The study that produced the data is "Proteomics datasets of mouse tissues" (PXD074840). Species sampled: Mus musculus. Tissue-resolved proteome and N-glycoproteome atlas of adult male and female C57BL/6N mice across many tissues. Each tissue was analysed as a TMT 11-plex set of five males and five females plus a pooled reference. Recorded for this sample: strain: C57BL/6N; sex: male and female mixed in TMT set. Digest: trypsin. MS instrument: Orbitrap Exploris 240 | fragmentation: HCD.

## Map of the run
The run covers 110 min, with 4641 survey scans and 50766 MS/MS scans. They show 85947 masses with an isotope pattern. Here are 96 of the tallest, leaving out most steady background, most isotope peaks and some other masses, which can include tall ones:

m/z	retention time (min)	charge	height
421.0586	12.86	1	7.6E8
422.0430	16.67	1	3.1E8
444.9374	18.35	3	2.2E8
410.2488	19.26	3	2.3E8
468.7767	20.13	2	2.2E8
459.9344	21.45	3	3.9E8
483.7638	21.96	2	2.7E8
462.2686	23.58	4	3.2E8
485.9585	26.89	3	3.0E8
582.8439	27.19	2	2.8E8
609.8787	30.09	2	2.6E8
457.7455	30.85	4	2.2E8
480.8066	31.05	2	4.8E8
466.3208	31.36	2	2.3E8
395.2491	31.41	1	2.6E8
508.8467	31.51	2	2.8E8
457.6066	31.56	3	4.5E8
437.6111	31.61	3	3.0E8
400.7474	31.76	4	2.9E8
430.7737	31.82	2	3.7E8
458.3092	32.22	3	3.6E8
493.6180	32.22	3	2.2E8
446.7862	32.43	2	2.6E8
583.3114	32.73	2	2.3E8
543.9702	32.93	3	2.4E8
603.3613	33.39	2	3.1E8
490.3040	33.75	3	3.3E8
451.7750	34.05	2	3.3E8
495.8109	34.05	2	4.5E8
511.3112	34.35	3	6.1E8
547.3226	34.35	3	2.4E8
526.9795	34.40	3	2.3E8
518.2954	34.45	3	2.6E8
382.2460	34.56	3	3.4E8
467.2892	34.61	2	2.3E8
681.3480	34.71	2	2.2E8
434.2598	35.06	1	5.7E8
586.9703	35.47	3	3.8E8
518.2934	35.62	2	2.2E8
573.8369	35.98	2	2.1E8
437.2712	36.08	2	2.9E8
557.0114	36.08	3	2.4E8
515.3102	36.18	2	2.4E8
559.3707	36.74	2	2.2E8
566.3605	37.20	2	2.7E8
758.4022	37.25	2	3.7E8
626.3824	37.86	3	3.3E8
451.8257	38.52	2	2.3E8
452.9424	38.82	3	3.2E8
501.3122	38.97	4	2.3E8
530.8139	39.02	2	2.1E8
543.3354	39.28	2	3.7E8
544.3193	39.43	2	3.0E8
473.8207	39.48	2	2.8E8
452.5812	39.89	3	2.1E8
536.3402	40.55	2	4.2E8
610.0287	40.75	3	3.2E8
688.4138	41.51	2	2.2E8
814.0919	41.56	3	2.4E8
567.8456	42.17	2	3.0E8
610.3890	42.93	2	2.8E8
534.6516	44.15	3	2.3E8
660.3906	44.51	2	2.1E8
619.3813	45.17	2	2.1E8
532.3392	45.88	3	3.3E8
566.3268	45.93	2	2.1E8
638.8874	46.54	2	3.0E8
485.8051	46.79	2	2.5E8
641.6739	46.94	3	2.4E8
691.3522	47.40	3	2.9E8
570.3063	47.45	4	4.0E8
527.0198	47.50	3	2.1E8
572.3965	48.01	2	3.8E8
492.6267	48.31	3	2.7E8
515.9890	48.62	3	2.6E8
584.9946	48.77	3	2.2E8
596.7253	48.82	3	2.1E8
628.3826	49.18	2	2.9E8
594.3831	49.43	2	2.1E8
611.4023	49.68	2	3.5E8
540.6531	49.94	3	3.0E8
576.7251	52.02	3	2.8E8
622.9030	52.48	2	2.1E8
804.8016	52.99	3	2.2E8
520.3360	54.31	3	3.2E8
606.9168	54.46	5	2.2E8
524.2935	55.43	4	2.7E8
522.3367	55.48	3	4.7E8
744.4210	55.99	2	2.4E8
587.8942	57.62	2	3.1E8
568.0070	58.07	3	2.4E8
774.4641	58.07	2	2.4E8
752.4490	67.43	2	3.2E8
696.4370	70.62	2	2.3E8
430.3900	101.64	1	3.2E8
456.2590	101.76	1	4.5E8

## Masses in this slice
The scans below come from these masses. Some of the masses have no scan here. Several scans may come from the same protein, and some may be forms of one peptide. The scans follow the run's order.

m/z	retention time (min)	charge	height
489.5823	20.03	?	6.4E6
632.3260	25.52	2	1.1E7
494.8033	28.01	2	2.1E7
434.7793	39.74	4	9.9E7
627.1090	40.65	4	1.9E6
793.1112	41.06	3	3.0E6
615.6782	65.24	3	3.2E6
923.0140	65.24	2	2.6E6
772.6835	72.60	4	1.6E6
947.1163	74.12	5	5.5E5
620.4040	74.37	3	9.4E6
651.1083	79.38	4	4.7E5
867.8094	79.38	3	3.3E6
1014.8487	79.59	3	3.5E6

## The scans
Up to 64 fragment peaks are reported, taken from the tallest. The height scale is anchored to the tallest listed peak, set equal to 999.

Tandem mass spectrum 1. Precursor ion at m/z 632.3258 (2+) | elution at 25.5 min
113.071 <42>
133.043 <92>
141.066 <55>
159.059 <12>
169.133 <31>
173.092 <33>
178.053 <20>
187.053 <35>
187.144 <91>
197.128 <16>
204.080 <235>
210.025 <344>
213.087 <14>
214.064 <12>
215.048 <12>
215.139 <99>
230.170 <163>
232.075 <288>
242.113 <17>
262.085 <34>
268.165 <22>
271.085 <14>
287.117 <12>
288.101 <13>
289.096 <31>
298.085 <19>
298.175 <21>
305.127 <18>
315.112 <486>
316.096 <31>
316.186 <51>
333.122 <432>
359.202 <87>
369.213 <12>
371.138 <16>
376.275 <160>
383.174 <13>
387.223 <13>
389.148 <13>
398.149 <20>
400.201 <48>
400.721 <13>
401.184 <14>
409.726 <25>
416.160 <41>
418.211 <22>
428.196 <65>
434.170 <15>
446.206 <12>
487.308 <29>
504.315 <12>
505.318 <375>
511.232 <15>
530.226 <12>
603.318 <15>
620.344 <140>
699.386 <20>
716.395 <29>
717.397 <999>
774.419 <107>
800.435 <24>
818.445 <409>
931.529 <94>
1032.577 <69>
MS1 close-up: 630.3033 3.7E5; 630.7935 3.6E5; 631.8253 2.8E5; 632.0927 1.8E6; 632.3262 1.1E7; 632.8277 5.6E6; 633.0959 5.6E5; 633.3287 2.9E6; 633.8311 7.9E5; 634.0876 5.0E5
ID: C(cam)ATITPDEK(tmt)
Conf.: 99%
Other contenders: none
Protein: Isocitrate dehydrogenase [NADP] cytoplasmic (Idh1, O88844)
Matched peaks:
- a1, 133.043
- internal AT, 173.092
- internal TI-CO, 187.144
- internal TI-H2O, 197.128
- a2, 204.080
- internal PD, 213.087
- b2-H2O, 214.064
- internal TI, 215.139
- whole tag, 230.170
- b2, 232.075
- internal TIT-H2O, 298.175
- a3, 305.127
- b3-H2O, 315.112
- internal TIT, 316.186
- b3, 333.122
- y4²⁺, 359.202
- y1, 376.275
- internal ATIT, 387.223
- y5-H2O²⁺, 400.721
- y5²⁺, 409.726
- a4, 418.211
- b4-H2O, 428.196
- b4, 446.206
- y2-H2O, 487.308
- y2, 505.318
- y3-NH3, 603.318
- y3, 620.344
- y4-H2O, 699.386
- y4, 717.397
- y5-H2O, 800.435
- y5, 818.445
- y6, 931.529
- y7, 1032.577

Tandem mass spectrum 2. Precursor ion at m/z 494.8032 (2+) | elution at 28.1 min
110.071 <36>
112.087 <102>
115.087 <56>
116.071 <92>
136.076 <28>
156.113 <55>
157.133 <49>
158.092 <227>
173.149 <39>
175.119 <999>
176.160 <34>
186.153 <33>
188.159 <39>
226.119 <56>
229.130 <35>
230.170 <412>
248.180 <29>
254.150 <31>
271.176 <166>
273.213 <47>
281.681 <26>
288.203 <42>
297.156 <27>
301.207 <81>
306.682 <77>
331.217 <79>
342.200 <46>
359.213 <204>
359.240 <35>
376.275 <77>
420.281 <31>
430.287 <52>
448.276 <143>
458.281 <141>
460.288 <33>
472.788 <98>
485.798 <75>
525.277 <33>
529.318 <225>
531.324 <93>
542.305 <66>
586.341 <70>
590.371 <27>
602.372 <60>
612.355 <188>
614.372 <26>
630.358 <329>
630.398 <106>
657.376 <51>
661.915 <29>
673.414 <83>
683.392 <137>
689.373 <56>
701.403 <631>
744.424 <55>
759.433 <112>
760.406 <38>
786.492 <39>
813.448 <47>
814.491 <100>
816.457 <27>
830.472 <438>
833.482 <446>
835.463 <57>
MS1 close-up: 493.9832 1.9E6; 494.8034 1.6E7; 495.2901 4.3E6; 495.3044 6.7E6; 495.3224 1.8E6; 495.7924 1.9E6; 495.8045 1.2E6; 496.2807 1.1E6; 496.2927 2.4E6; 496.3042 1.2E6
ID: (tmt)-EVATAIR
Conf.: 99%
Other contenders: none
Protein: Small ribosomal subunit protein uS5 (Rps2, P25444)
Matched peaks:
- immonium R-NH3, 112.087
- y1-NH3, 158.092
- y1, 175.119
- whole tag, 230.170
- y2-NH3, 271.176
- y2, 288.203
- a1, 331.217
- b1, 359.213
- y3, 359.240
- a2, 430.287
- b2, 458.281
- y4, 460.288
- precursor-H2O²⁺, 485.798
- b3, 529.318
- y5, 531.324
- b4-H2O, 612.355
- y6, 630.398
- b5-H2O, 683.392
- b5, 701.403
- a6, 786.492
- b6, 814.491

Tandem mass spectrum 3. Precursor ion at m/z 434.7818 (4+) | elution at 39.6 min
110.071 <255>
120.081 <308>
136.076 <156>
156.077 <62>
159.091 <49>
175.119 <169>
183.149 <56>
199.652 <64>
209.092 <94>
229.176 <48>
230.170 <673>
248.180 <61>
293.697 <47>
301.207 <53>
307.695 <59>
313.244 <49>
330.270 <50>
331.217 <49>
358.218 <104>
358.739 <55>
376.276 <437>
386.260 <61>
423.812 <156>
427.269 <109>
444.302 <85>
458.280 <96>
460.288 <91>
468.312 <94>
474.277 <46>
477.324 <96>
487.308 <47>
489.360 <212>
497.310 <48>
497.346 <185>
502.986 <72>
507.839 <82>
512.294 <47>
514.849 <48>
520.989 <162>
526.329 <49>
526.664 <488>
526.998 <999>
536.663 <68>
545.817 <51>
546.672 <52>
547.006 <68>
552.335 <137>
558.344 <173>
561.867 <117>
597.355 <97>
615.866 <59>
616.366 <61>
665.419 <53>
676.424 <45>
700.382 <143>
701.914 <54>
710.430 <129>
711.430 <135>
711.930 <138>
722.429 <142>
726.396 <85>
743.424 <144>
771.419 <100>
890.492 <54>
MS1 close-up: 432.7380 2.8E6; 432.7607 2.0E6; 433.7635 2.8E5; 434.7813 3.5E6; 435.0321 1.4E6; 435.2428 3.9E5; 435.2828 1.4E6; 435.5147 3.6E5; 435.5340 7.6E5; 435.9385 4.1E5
ID: (tmt)-RVEEFK(tmt)LK(tmt)
Conf.: 99%
Other contenders: none
Protein: Isocitrate dehydrogenase [NADP] cytoplasmic (Idh1, O88844) (or a close relative)
Matched peaks:
- immonium F, 120.081
- whole tag, 230.170
- b3²⁺, 307.695
- y1, 376.276
- y3²⁺, 423.812
- b2-NH3, 468.312
- y2, 489.360
- y4²⁺, 497.346
- y5²⁺, 561.867
- b3-NH3, 597.355
- b6-NH3²⁺, 615.866
- b6-NH3²⁺ M+1, 616.366
- b4-NH3, 726.396
- b4, 743.424
- b5, 890.492

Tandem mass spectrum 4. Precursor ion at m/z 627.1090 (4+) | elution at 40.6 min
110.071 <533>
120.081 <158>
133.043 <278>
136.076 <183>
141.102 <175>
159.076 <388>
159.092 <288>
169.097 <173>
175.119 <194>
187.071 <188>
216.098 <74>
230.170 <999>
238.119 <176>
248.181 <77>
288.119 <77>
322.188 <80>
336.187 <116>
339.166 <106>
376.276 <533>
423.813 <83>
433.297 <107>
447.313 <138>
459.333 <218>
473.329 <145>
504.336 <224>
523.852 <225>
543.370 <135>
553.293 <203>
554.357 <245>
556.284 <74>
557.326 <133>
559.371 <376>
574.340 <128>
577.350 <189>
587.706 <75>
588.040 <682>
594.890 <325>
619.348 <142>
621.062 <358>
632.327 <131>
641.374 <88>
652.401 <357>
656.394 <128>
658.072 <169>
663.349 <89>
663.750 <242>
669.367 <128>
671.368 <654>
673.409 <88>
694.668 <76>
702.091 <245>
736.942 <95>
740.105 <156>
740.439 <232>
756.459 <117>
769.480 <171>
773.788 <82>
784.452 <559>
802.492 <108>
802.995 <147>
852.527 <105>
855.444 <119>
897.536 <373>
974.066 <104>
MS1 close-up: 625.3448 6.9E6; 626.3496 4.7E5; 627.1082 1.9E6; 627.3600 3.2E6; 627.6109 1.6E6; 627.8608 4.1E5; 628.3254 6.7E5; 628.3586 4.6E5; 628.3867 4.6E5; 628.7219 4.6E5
ID: DATNDQVTK(tmt)DAAEAIK(tmt)K(tmt)
Conf.: 99%
Other contenders: none
Protein: Isocitrate dehydrogenase [NADP] cytoplasmic (Idh1, O88844)
Matched peaks:
- a2, 159.076
- b2, 187.071
- whole tag, 230.170
- b3, 288.119
- y1, 376.276
- y3²⁺, 423.813
- y4²⁺, 459.333
- y5²⁺, 523.852
- y9³⁺, 554.357
- y6²⁺, 559.371
- internal TK(tmt)D, 574.340
- y10³⁺, 588.040
- y7²⁺, 594.890
- y11³⁺, 621.062
- y8²⁺, 652.401
- y12³⁺, 663.750
- internal VTK(tmt)D, 673.409
- y13³⁺, 702.091
- y14³⁺, 740.105
- y14³⁺ M+1, 740.439
- y15³⁺, 773.788

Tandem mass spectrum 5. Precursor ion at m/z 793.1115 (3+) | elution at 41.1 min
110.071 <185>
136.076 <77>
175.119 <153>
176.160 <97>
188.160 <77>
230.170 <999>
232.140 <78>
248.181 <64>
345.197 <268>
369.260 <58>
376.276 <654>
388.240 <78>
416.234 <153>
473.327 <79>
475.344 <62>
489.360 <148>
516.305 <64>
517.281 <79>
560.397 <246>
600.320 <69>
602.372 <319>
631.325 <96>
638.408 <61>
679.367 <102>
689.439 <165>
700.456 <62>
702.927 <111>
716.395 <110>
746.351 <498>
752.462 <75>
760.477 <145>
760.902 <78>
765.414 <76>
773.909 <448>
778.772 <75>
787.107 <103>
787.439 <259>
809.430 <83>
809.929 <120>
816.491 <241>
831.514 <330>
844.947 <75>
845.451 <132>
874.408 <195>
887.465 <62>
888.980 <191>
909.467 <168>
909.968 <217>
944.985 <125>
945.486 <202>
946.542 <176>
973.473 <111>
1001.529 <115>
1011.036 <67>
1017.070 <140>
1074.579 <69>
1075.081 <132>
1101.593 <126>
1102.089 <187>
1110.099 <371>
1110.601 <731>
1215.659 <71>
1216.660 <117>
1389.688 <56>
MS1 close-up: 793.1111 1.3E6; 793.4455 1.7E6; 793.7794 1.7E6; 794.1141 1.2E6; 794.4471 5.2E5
ID: (tmt)-DATNDQVTK(tmt)DAAEAIK(tmt)
Conf.: 99%
Other contenders: none
Protein: Isocitrate dehydrogenase [NADP] cytoplasmic (Idh1, O88844)
Matched peaks:
- whole tag, 230.170
- b1, 345.197
- y1, 376.276
- a2, 388.240
- b2, 416.234
- y2, 489.360
- b3, 517.281
- y3, 560.397
- b4, 631.325
- y4, 689.439
- y9²⁺, 702.927
- b9²⁺, 716.395
- b5, 746.351
- y10²⁺, 752.462
- y5, 760.477
- b10²⁺, 773.909
- precursor-H2O³⁺, 787.107
- precursor-NH3³⁺, 787.439
- b11²⁺, 809.430
- b11²⁺ M+1, 809.929
- y11²⁺, 816.491
- y6, 831.514
- b12²⁺, 844.947
- b12²⁺ M+1, 845.451
- b6, 874.408
- b13²⁺, 909.467
- b13²⁺ M+1, 909.968
- b14²⁺, 944.985
- a7, 945.486
- y7, 946.542
- b7, 973.473
- b15²⁺, 1001.529
- y15²⁺, 1017.070

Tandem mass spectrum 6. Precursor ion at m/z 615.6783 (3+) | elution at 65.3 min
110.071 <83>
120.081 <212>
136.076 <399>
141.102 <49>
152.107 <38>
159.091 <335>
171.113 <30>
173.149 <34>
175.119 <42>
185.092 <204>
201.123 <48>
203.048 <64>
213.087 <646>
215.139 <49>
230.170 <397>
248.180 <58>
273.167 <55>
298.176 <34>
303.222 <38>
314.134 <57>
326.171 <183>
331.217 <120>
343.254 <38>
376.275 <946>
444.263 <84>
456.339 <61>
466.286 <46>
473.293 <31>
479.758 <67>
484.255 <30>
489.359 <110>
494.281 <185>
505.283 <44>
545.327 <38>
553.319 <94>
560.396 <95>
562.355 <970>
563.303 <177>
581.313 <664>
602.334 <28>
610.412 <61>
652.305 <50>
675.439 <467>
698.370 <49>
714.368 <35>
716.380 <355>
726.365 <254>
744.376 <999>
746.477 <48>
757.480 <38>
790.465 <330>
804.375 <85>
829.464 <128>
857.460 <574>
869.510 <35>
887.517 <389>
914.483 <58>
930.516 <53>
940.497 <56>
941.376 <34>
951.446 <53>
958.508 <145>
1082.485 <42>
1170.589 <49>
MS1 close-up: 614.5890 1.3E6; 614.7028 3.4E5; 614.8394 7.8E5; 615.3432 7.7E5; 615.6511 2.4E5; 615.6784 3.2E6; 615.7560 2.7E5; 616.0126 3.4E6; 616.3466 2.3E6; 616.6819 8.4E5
ID: (tmt)-TYSYLTPDLWK(tmt)
Conf.: 99%
Other contenders: none
Protein: Small ribosomal subunit protein uS5 (Rps2, P25444)
Matched peaks:
- immonium Y, 136.076
- immonium W, 159.091
- internal PD-CO, 185.092
- internal PD, 213.087
- internal LT, 215.139
- whole tag, 230.170
- y2-NH3²⁺, 273.167
- a1, 303.222
- internal TPD, 314.134
- internal PDL, 326.171
- b1, 331.217
- y1, 376.275
- y5²⁺, 444.263
- a2, 466.286
- b2, 494.281
- y2-NH3, 545.327
- a3, 553.319
- y2, 562.355
- b3-H2O, 563.303
- b3, 581.313
- y3, 675.439
- a4, 716.380
- b4-H2O, 726.365
- b4, 744.376
- y4, 790.465
- a5, 829.464
- b5, 857.460
- y5-H2O, 869.510
- y5, 887.517
- a6, 930.516
- b6-H2O, 940.497
- b6, 958.508
- b8, 1170.589

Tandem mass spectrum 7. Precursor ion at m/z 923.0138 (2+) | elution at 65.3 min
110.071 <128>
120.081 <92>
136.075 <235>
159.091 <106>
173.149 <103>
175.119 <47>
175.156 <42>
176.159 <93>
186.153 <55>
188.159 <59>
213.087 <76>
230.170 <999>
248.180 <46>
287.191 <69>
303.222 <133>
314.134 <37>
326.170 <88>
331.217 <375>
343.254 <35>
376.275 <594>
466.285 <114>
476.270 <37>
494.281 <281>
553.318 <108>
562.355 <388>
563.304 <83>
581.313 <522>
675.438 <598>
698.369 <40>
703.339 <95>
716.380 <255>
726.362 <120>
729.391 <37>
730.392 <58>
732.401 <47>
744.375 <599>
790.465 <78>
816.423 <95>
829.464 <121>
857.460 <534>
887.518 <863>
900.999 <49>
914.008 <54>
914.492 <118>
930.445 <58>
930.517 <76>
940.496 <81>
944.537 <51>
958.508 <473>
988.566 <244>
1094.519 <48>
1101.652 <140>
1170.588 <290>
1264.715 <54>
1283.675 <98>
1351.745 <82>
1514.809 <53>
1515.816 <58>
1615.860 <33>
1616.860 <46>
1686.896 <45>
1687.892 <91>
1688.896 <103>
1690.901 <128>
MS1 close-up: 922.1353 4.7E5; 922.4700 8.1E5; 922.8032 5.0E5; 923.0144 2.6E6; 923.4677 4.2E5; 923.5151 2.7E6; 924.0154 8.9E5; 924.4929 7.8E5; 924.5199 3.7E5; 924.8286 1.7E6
The same neutral mass as scan 6, in a different charge state and at about the same time. The peaks in common include that scan's b5, b6, b8, y1, y2, y3, y4 and y5.
ID: (tmt)-TYSYLTPDLWK(tmt)
Conf.: 99%
Other contenders: none
Protein: Small ribosomal subunit protein uS5 (Rps2, P25444)
Matched peaks:
- immonium Y, 136.075
- immonium W, 159.091
- internal PD, 213.087
- whole tag, 230.170
- a1, 303.222
- internal TPD, 314.134
- internal PDL, 326.170
- b1, 331.217
- y1, 376.275
- a2, 466.285
- b2-H2O, 476.270
- b2, 494.281
- a3, 553.318
- y2, 562.355
- b3-H2O, 563.304
- b3, 581.313
- y3, 675.438
- a4, 716.380
- b4-H2O, 726.362
- b4, 744.375
- y4, 790.465
- a5, 829.464
- b5, 857.460
- y5, 887.518
- precursor-H2O²⁺, 914.008
- precursor-NH3²⁺, 914.492
- a6, 930.517
- b6-H2O, 940.496
- b6, 958.508
- y6, 988.566
- y7, 1101.652
- b8, 1170.588
- y8, 1264.715
- b9, 1283.675
- y9, 1351.745
- y10, 1514.809
- y10 M+1, 1515.816

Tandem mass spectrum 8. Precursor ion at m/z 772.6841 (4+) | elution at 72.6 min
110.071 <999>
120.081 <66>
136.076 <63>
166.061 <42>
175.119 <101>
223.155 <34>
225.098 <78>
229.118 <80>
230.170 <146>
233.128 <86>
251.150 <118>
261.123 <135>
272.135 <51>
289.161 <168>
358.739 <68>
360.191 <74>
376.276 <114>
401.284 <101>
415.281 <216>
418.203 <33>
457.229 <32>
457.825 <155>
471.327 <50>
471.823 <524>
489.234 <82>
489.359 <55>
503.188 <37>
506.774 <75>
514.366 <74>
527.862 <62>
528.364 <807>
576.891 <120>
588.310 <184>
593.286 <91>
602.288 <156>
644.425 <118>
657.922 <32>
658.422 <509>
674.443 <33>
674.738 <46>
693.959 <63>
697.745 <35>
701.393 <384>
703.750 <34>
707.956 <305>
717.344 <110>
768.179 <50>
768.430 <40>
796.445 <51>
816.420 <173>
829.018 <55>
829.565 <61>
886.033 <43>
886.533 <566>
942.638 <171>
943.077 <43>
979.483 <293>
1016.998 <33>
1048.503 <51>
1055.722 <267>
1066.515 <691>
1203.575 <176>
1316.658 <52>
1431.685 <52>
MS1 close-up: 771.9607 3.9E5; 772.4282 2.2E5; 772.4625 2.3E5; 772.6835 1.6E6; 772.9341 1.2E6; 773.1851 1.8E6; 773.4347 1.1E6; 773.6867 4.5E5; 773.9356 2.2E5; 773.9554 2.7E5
ID: (tmt)-EK(tmt)LILPYVELDLHSYDLGIENR
Conf.: 98%
Other contenders: none
Protein: Isocitrate dehydrogenase [NADP] cytoplasmic (Idh1, O88844)
Matched peaks:
- immonium H, 110.071
- immonium Y, 136.076
- y1, 175.119
- internal LH-CO, 223.155
- internal HS, 225.098
- internal VE, 229.118
- whole tag, 230.170
- internal PY-CO, 233.128
- internal LH, 251.150
- internal PY, 261.123
- y2-NH3, 272.135
- y2, 289.161
- b2²⁺, 358.739
- internal PYV, 360.191
- b3²⁺, 415.281
- y3, 418.203
- internal VELD, 457.229
- b4²⁺, 471.823
- internal PYVE, 489.234
- internal HSYD, 503.188
- b5²⁺, 528.364
- b6²⁺, 576.891
- y5, 588.310
- y10-H2O²⁺, 593.286
- y10²⁺, 602.288
- b7²⁺, 658.422
- b13³⁺, 674.738
- y6, 701.393
- b14³⁺, 703.750
- b8²⁺, 707.956
- internal PYVELD, 717.344
- precursor-H2O⁴⁺, 768.179
- precursor-NH3⁴⁺, 768.430
- b16³⁺, 796.445
- y7, 816.420
- b10²⁺, 829.018
- b11²⁺, 886.533
- b4, 942.638
- b12²⁺, 943.077
- y8, 979.483
- y17²⁺, 1016.998
- y9-H2O, 1048.503
- b5, 1055.722
- y9, 1066.515
- y10, 1203.575
- y11, 1316.658
- y12, 1431.685

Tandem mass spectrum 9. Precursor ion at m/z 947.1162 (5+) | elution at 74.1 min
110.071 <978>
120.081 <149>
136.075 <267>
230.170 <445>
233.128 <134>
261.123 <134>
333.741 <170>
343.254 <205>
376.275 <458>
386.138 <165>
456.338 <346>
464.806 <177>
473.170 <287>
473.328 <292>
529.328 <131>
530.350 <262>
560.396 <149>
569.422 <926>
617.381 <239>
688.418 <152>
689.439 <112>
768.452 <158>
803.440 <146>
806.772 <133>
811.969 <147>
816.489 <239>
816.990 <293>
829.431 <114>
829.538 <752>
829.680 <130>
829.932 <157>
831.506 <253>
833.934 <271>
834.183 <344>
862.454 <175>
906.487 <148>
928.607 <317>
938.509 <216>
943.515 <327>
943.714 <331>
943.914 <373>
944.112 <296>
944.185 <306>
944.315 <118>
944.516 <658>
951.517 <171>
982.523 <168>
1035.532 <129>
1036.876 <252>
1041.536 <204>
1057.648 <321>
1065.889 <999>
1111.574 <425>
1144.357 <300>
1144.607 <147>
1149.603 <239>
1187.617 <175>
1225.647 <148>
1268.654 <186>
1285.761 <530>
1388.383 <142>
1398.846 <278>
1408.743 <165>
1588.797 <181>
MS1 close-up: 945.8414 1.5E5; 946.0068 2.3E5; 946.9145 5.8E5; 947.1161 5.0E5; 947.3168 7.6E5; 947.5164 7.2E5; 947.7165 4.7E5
ID: (tmt)-LILPYVELDLHSYDLGIENRDATNDQVTK(tmt)DAAEAIK(tmt) isolated at M+1
Conf.: 95%
Other contenders: none
Protein: Isocitrate dehydrogenase [NADP] cytoplasmic (Idh1, O88844)
Matched peaks:
- immonium H, 110.071
- immonium Y, 136.075
- whole tag, 230.170
- internal PY-CO, 233.128
- internal PY, 261.123
- b1, 343.254
- y1, 376.275
- b2, 456.338
- y3, 560.396
- b3, 569.422
- y4, 689.439
- b11²⁺, 768.452
- y18³⁺, 806.772
- b12²⁺, 811.969
- y11²⁺, 816.489
- y11²⁺ M+1, 816.990
- b5, 829.538
- y6, 831.506
- y21³⁺, 906.487
- b6, 928.607
- precursor-NH3⁵⁺, 943.515
- precursor-NH3⁵⁺ M+1, 943.714
- precursor-NH3⁵⁺ M+2, 943.914
- precursor-NH3⁵⁺ M+3, 944.112
- y22³⁺, 944.185
- y22³⁺ M+1, 944.516
- y23³⁺, 982.523
- y24³⁺, 1036.876
- b7, 1057.648
- y25³⁺, 1065.889
- y26³⁺, 1111.574
- y28³⁺, 1187.617
- b9, 1285.761
- b10, 1398.846

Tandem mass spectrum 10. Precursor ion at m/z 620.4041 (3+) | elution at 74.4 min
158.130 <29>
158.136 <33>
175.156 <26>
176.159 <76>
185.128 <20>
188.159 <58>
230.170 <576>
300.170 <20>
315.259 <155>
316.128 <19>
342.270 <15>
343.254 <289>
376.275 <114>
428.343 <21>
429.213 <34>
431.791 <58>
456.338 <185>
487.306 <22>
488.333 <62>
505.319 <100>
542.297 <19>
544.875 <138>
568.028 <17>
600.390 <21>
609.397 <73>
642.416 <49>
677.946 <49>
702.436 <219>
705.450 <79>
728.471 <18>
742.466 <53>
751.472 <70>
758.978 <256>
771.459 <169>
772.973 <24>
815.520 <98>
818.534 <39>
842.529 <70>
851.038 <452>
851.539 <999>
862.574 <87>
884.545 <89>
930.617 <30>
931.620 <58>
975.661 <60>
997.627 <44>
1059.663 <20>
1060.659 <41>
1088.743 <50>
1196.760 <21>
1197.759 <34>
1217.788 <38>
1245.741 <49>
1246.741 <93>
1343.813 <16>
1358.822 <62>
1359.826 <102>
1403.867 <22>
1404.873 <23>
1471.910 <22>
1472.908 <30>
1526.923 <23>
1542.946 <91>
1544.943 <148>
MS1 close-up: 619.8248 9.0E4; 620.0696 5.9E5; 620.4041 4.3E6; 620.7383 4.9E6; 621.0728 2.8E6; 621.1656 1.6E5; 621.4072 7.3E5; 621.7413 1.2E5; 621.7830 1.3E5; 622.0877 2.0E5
ID: (tmt)-IIWELIK(tmt)EK(tmt)
Conf.: 99%
Other contenders: none
Protein: Isocitrate dehydrogenase [NADP] cytoplasmic (Idh1, O88844)
Matched peaks:
- whole tag, 230.170
- a1, 315.259
- b1, 343.254
- y1, 376.275
- a2, 428.343
- internal IWE, 429.213
- y3²⁺, 431.791
- b2, 456.338
- y2-H2O, 487.306
- y4²⁺, 488.333
- y2, 505.319
- internal IWEL, 542.297
- y5²⁺, 544.875
- y6-H2O²⁺, 600.390
- y6²⁺, 609.397
- b3, 642.416
- b7²⁺, 677.946
- y7²⁺, 702.436
- b8²⁺, 742.466
- y8²⁺, 758.978
- b4, 771.459
- y3, 862.574
- b5, 884.545
- y4, 975.661
- b6, 997.627
- y5, 1088.743
- y6, 1217.788
- y7, 1403.867
- y7 M+1, 1404.873

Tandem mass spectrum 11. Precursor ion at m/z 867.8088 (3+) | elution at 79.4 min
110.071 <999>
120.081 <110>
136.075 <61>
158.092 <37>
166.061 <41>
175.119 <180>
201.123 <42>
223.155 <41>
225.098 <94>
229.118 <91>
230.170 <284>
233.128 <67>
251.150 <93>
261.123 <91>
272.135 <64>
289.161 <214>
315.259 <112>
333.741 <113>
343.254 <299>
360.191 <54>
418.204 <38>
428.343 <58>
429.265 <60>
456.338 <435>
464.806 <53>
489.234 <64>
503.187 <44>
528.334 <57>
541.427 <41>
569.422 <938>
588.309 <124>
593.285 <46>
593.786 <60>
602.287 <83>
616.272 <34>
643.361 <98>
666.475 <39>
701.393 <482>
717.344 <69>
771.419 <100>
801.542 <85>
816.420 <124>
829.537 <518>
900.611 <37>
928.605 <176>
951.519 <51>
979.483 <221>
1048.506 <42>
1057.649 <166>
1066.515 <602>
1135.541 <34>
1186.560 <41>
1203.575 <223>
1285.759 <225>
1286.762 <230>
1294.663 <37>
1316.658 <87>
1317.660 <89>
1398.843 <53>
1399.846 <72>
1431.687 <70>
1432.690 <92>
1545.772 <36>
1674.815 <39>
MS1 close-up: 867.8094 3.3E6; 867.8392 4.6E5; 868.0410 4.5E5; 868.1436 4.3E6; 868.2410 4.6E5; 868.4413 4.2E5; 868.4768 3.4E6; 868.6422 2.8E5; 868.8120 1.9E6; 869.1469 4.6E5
Compared with scan 8, the neutral mass is about 486.30 Da lighter. The peaks in common include scan 8's y6, y7, y8, y9, y10, y10²⁺, y11 and y12. Moved by the same mass: that scan's b4 to 456.338 (b2 here), b5 to 569.422 (b3 here).
ID: (tmt)-LILPYVELDLHSYDLGIENR
Conf.: 99%
Other contenders: none
Protein: Isocitrate dehydrogenase [NADP] cytoplasmic (Idh1, O88844)
Matched peaks:
- immonium H, 110.071
- immonium Y, 136.075
- y1-NH3, 158.092
- y1, 175.119
- internal VE-CO, 201.123
- internal LH-CO, 223.155
- internal HS, 225.098
- internal VE, 229.118
- whole tag, 230.170
- internal PY-CO, 233.128
- internal LH, 251.150
- internal PY, 261.123
- y2-NH3, 272.135
- y2, 289.161
- a1, 315.259
- b1, 343.254
- internal PYV, 360.191
- y3, 418.204
- a2, 428.343
- b2, 456.338
- internal PYVE, 489.234
- internal HSYD, 503.187
- a3, 541.427
- b3, 569.422
- y5, 588.309
- y10-H2O²⁺, 593.285
- y10-H2O²⁺ M+1, 593.786
- y10²⁺, 602.287
- b4, 666.475
- y6, 701.393
- internal PYVELD, 717.344
- a5, 801.542
- y7, 816.420
- b5, 829.537
- a6, 900.611
- b6, 928.605
- y8, 979.483
- y9-H2O, 1048.506
- b7, 1057.649
- y9, 1066.515
- y10, 1203.575
- b9, 1285.759
- b9 M+1, 1286.762
- y11, 1316.658
- y11 M+1, 1317.660
- b10, 1398.843
- b10 M+1, 1399.846
- y12, 1431.687
- y12 M+1, 1432.690

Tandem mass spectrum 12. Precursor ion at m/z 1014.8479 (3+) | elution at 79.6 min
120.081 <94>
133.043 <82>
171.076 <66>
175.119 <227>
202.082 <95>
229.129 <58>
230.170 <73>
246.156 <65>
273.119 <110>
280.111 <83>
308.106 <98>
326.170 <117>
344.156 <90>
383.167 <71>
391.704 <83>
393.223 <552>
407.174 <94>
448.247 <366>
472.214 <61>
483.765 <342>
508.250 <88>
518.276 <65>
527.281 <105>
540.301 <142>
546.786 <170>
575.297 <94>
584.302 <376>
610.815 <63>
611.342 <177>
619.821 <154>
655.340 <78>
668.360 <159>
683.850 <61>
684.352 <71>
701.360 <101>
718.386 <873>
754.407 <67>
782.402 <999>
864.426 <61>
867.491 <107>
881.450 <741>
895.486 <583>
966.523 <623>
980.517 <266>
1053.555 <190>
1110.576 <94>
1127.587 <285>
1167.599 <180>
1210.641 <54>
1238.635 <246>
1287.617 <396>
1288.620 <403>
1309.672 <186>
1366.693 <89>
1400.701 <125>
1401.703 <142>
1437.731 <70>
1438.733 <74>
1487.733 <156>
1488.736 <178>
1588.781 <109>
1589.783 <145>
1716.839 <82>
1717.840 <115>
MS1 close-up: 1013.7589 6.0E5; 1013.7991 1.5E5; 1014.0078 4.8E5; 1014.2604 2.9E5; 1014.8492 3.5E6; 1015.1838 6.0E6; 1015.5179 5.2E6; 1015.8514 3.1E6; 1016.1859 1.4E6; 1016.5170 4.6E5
ID: (tmt)-ADDAGAAGGPGGPGGPGLGGRGGFRGGFGSGLR isolated at M+1
Conf.: 60%
Other contenders: none of these [40%]
Protein: Small ribosomal subunit protein uS5 (Rps2, P25444), if the peptide is right
Matched peaks:
- immonium F, 120.081
- y1, 175.119
- whole tag, 230.170
- y10-H2O²⁺, 518.276
- y10²⁺, 527.281
- y11-H2O²⁺, 546.786
- y12-H2O²⁺, 575.297
- y12²⁺, 584.302
- y10, 1053.555
- y11, 1110.576
- y12, 1167.599
- y15, 1437.731
- y15 M+1, 1438.733

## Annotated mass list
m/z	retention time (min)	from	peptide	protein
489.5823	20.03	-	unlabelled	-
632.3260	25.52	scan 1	C(cam)ATITPDEK(tmt)	Idh1
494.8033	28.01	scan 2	(tmt)-EVATAIR	Rps2
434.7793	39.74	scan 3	(tmt)-RVEEFK(tmt)LK(tmt)	Idh1 (or a close relative)
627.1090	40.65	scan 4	DATNDQVTK(tmt)DAAEAIK(tmt)K(tmt)	Idh1
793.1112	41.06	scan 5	(tmt)-DATNDQVTK(tmt)DAAEAIK(tmt)	Idh1
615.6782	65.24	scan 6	(tmt)-TYSYLTPDLWK(tmt)	Rps2
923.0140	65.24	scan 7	(tmt)-TYSYLTPDLWK(tmt)	Rps2
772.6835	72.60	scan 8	(tmt)-EK(tmt)LILPYVELDLHSYDLGIENR	Idh1
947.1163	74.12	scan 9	(tmt)-LILPYVELDLHSYDLGIENRDATNDQVTK(tmt)DAAEAIK(tmt) isolated at M+1	Idh1
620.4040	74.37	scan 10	(tmt)-IIWELIK(tmt)EK(tmt)	Idh1
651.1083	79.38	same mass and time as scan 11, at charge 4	(tmt)-LILPYVELDLHSYDLGIENR	Idh1
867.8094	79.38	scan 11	(tmt)-LILPYVELDLHSYDLGIENR	Idh1
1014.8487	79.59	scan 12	(tmt)-ADDAGAAGGPGGPGGPGLGGRGGFRGGFGSGLR isolated at M+1 (uncertain)	Rps2, if the peptide is right

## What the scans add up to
- Scans 1, 3, 4, 5, 8, 9, 10 and 11: 8 peptides of Isocitrate dehydrogenase [NADP] cytoplasmic (Idh1, O88844). These scans cover residues 21-66 and 73-89 of its 414 residues. 1 of the peptides could also come from a close relative.
- Scans 2, 6 and 7: 2 peptides of Small ribosomal subunit protein uS5 (Rps2, P25444). These scans cover residues 146-152 and 247-257 of its 293 residues. Scan 12 may belong here too.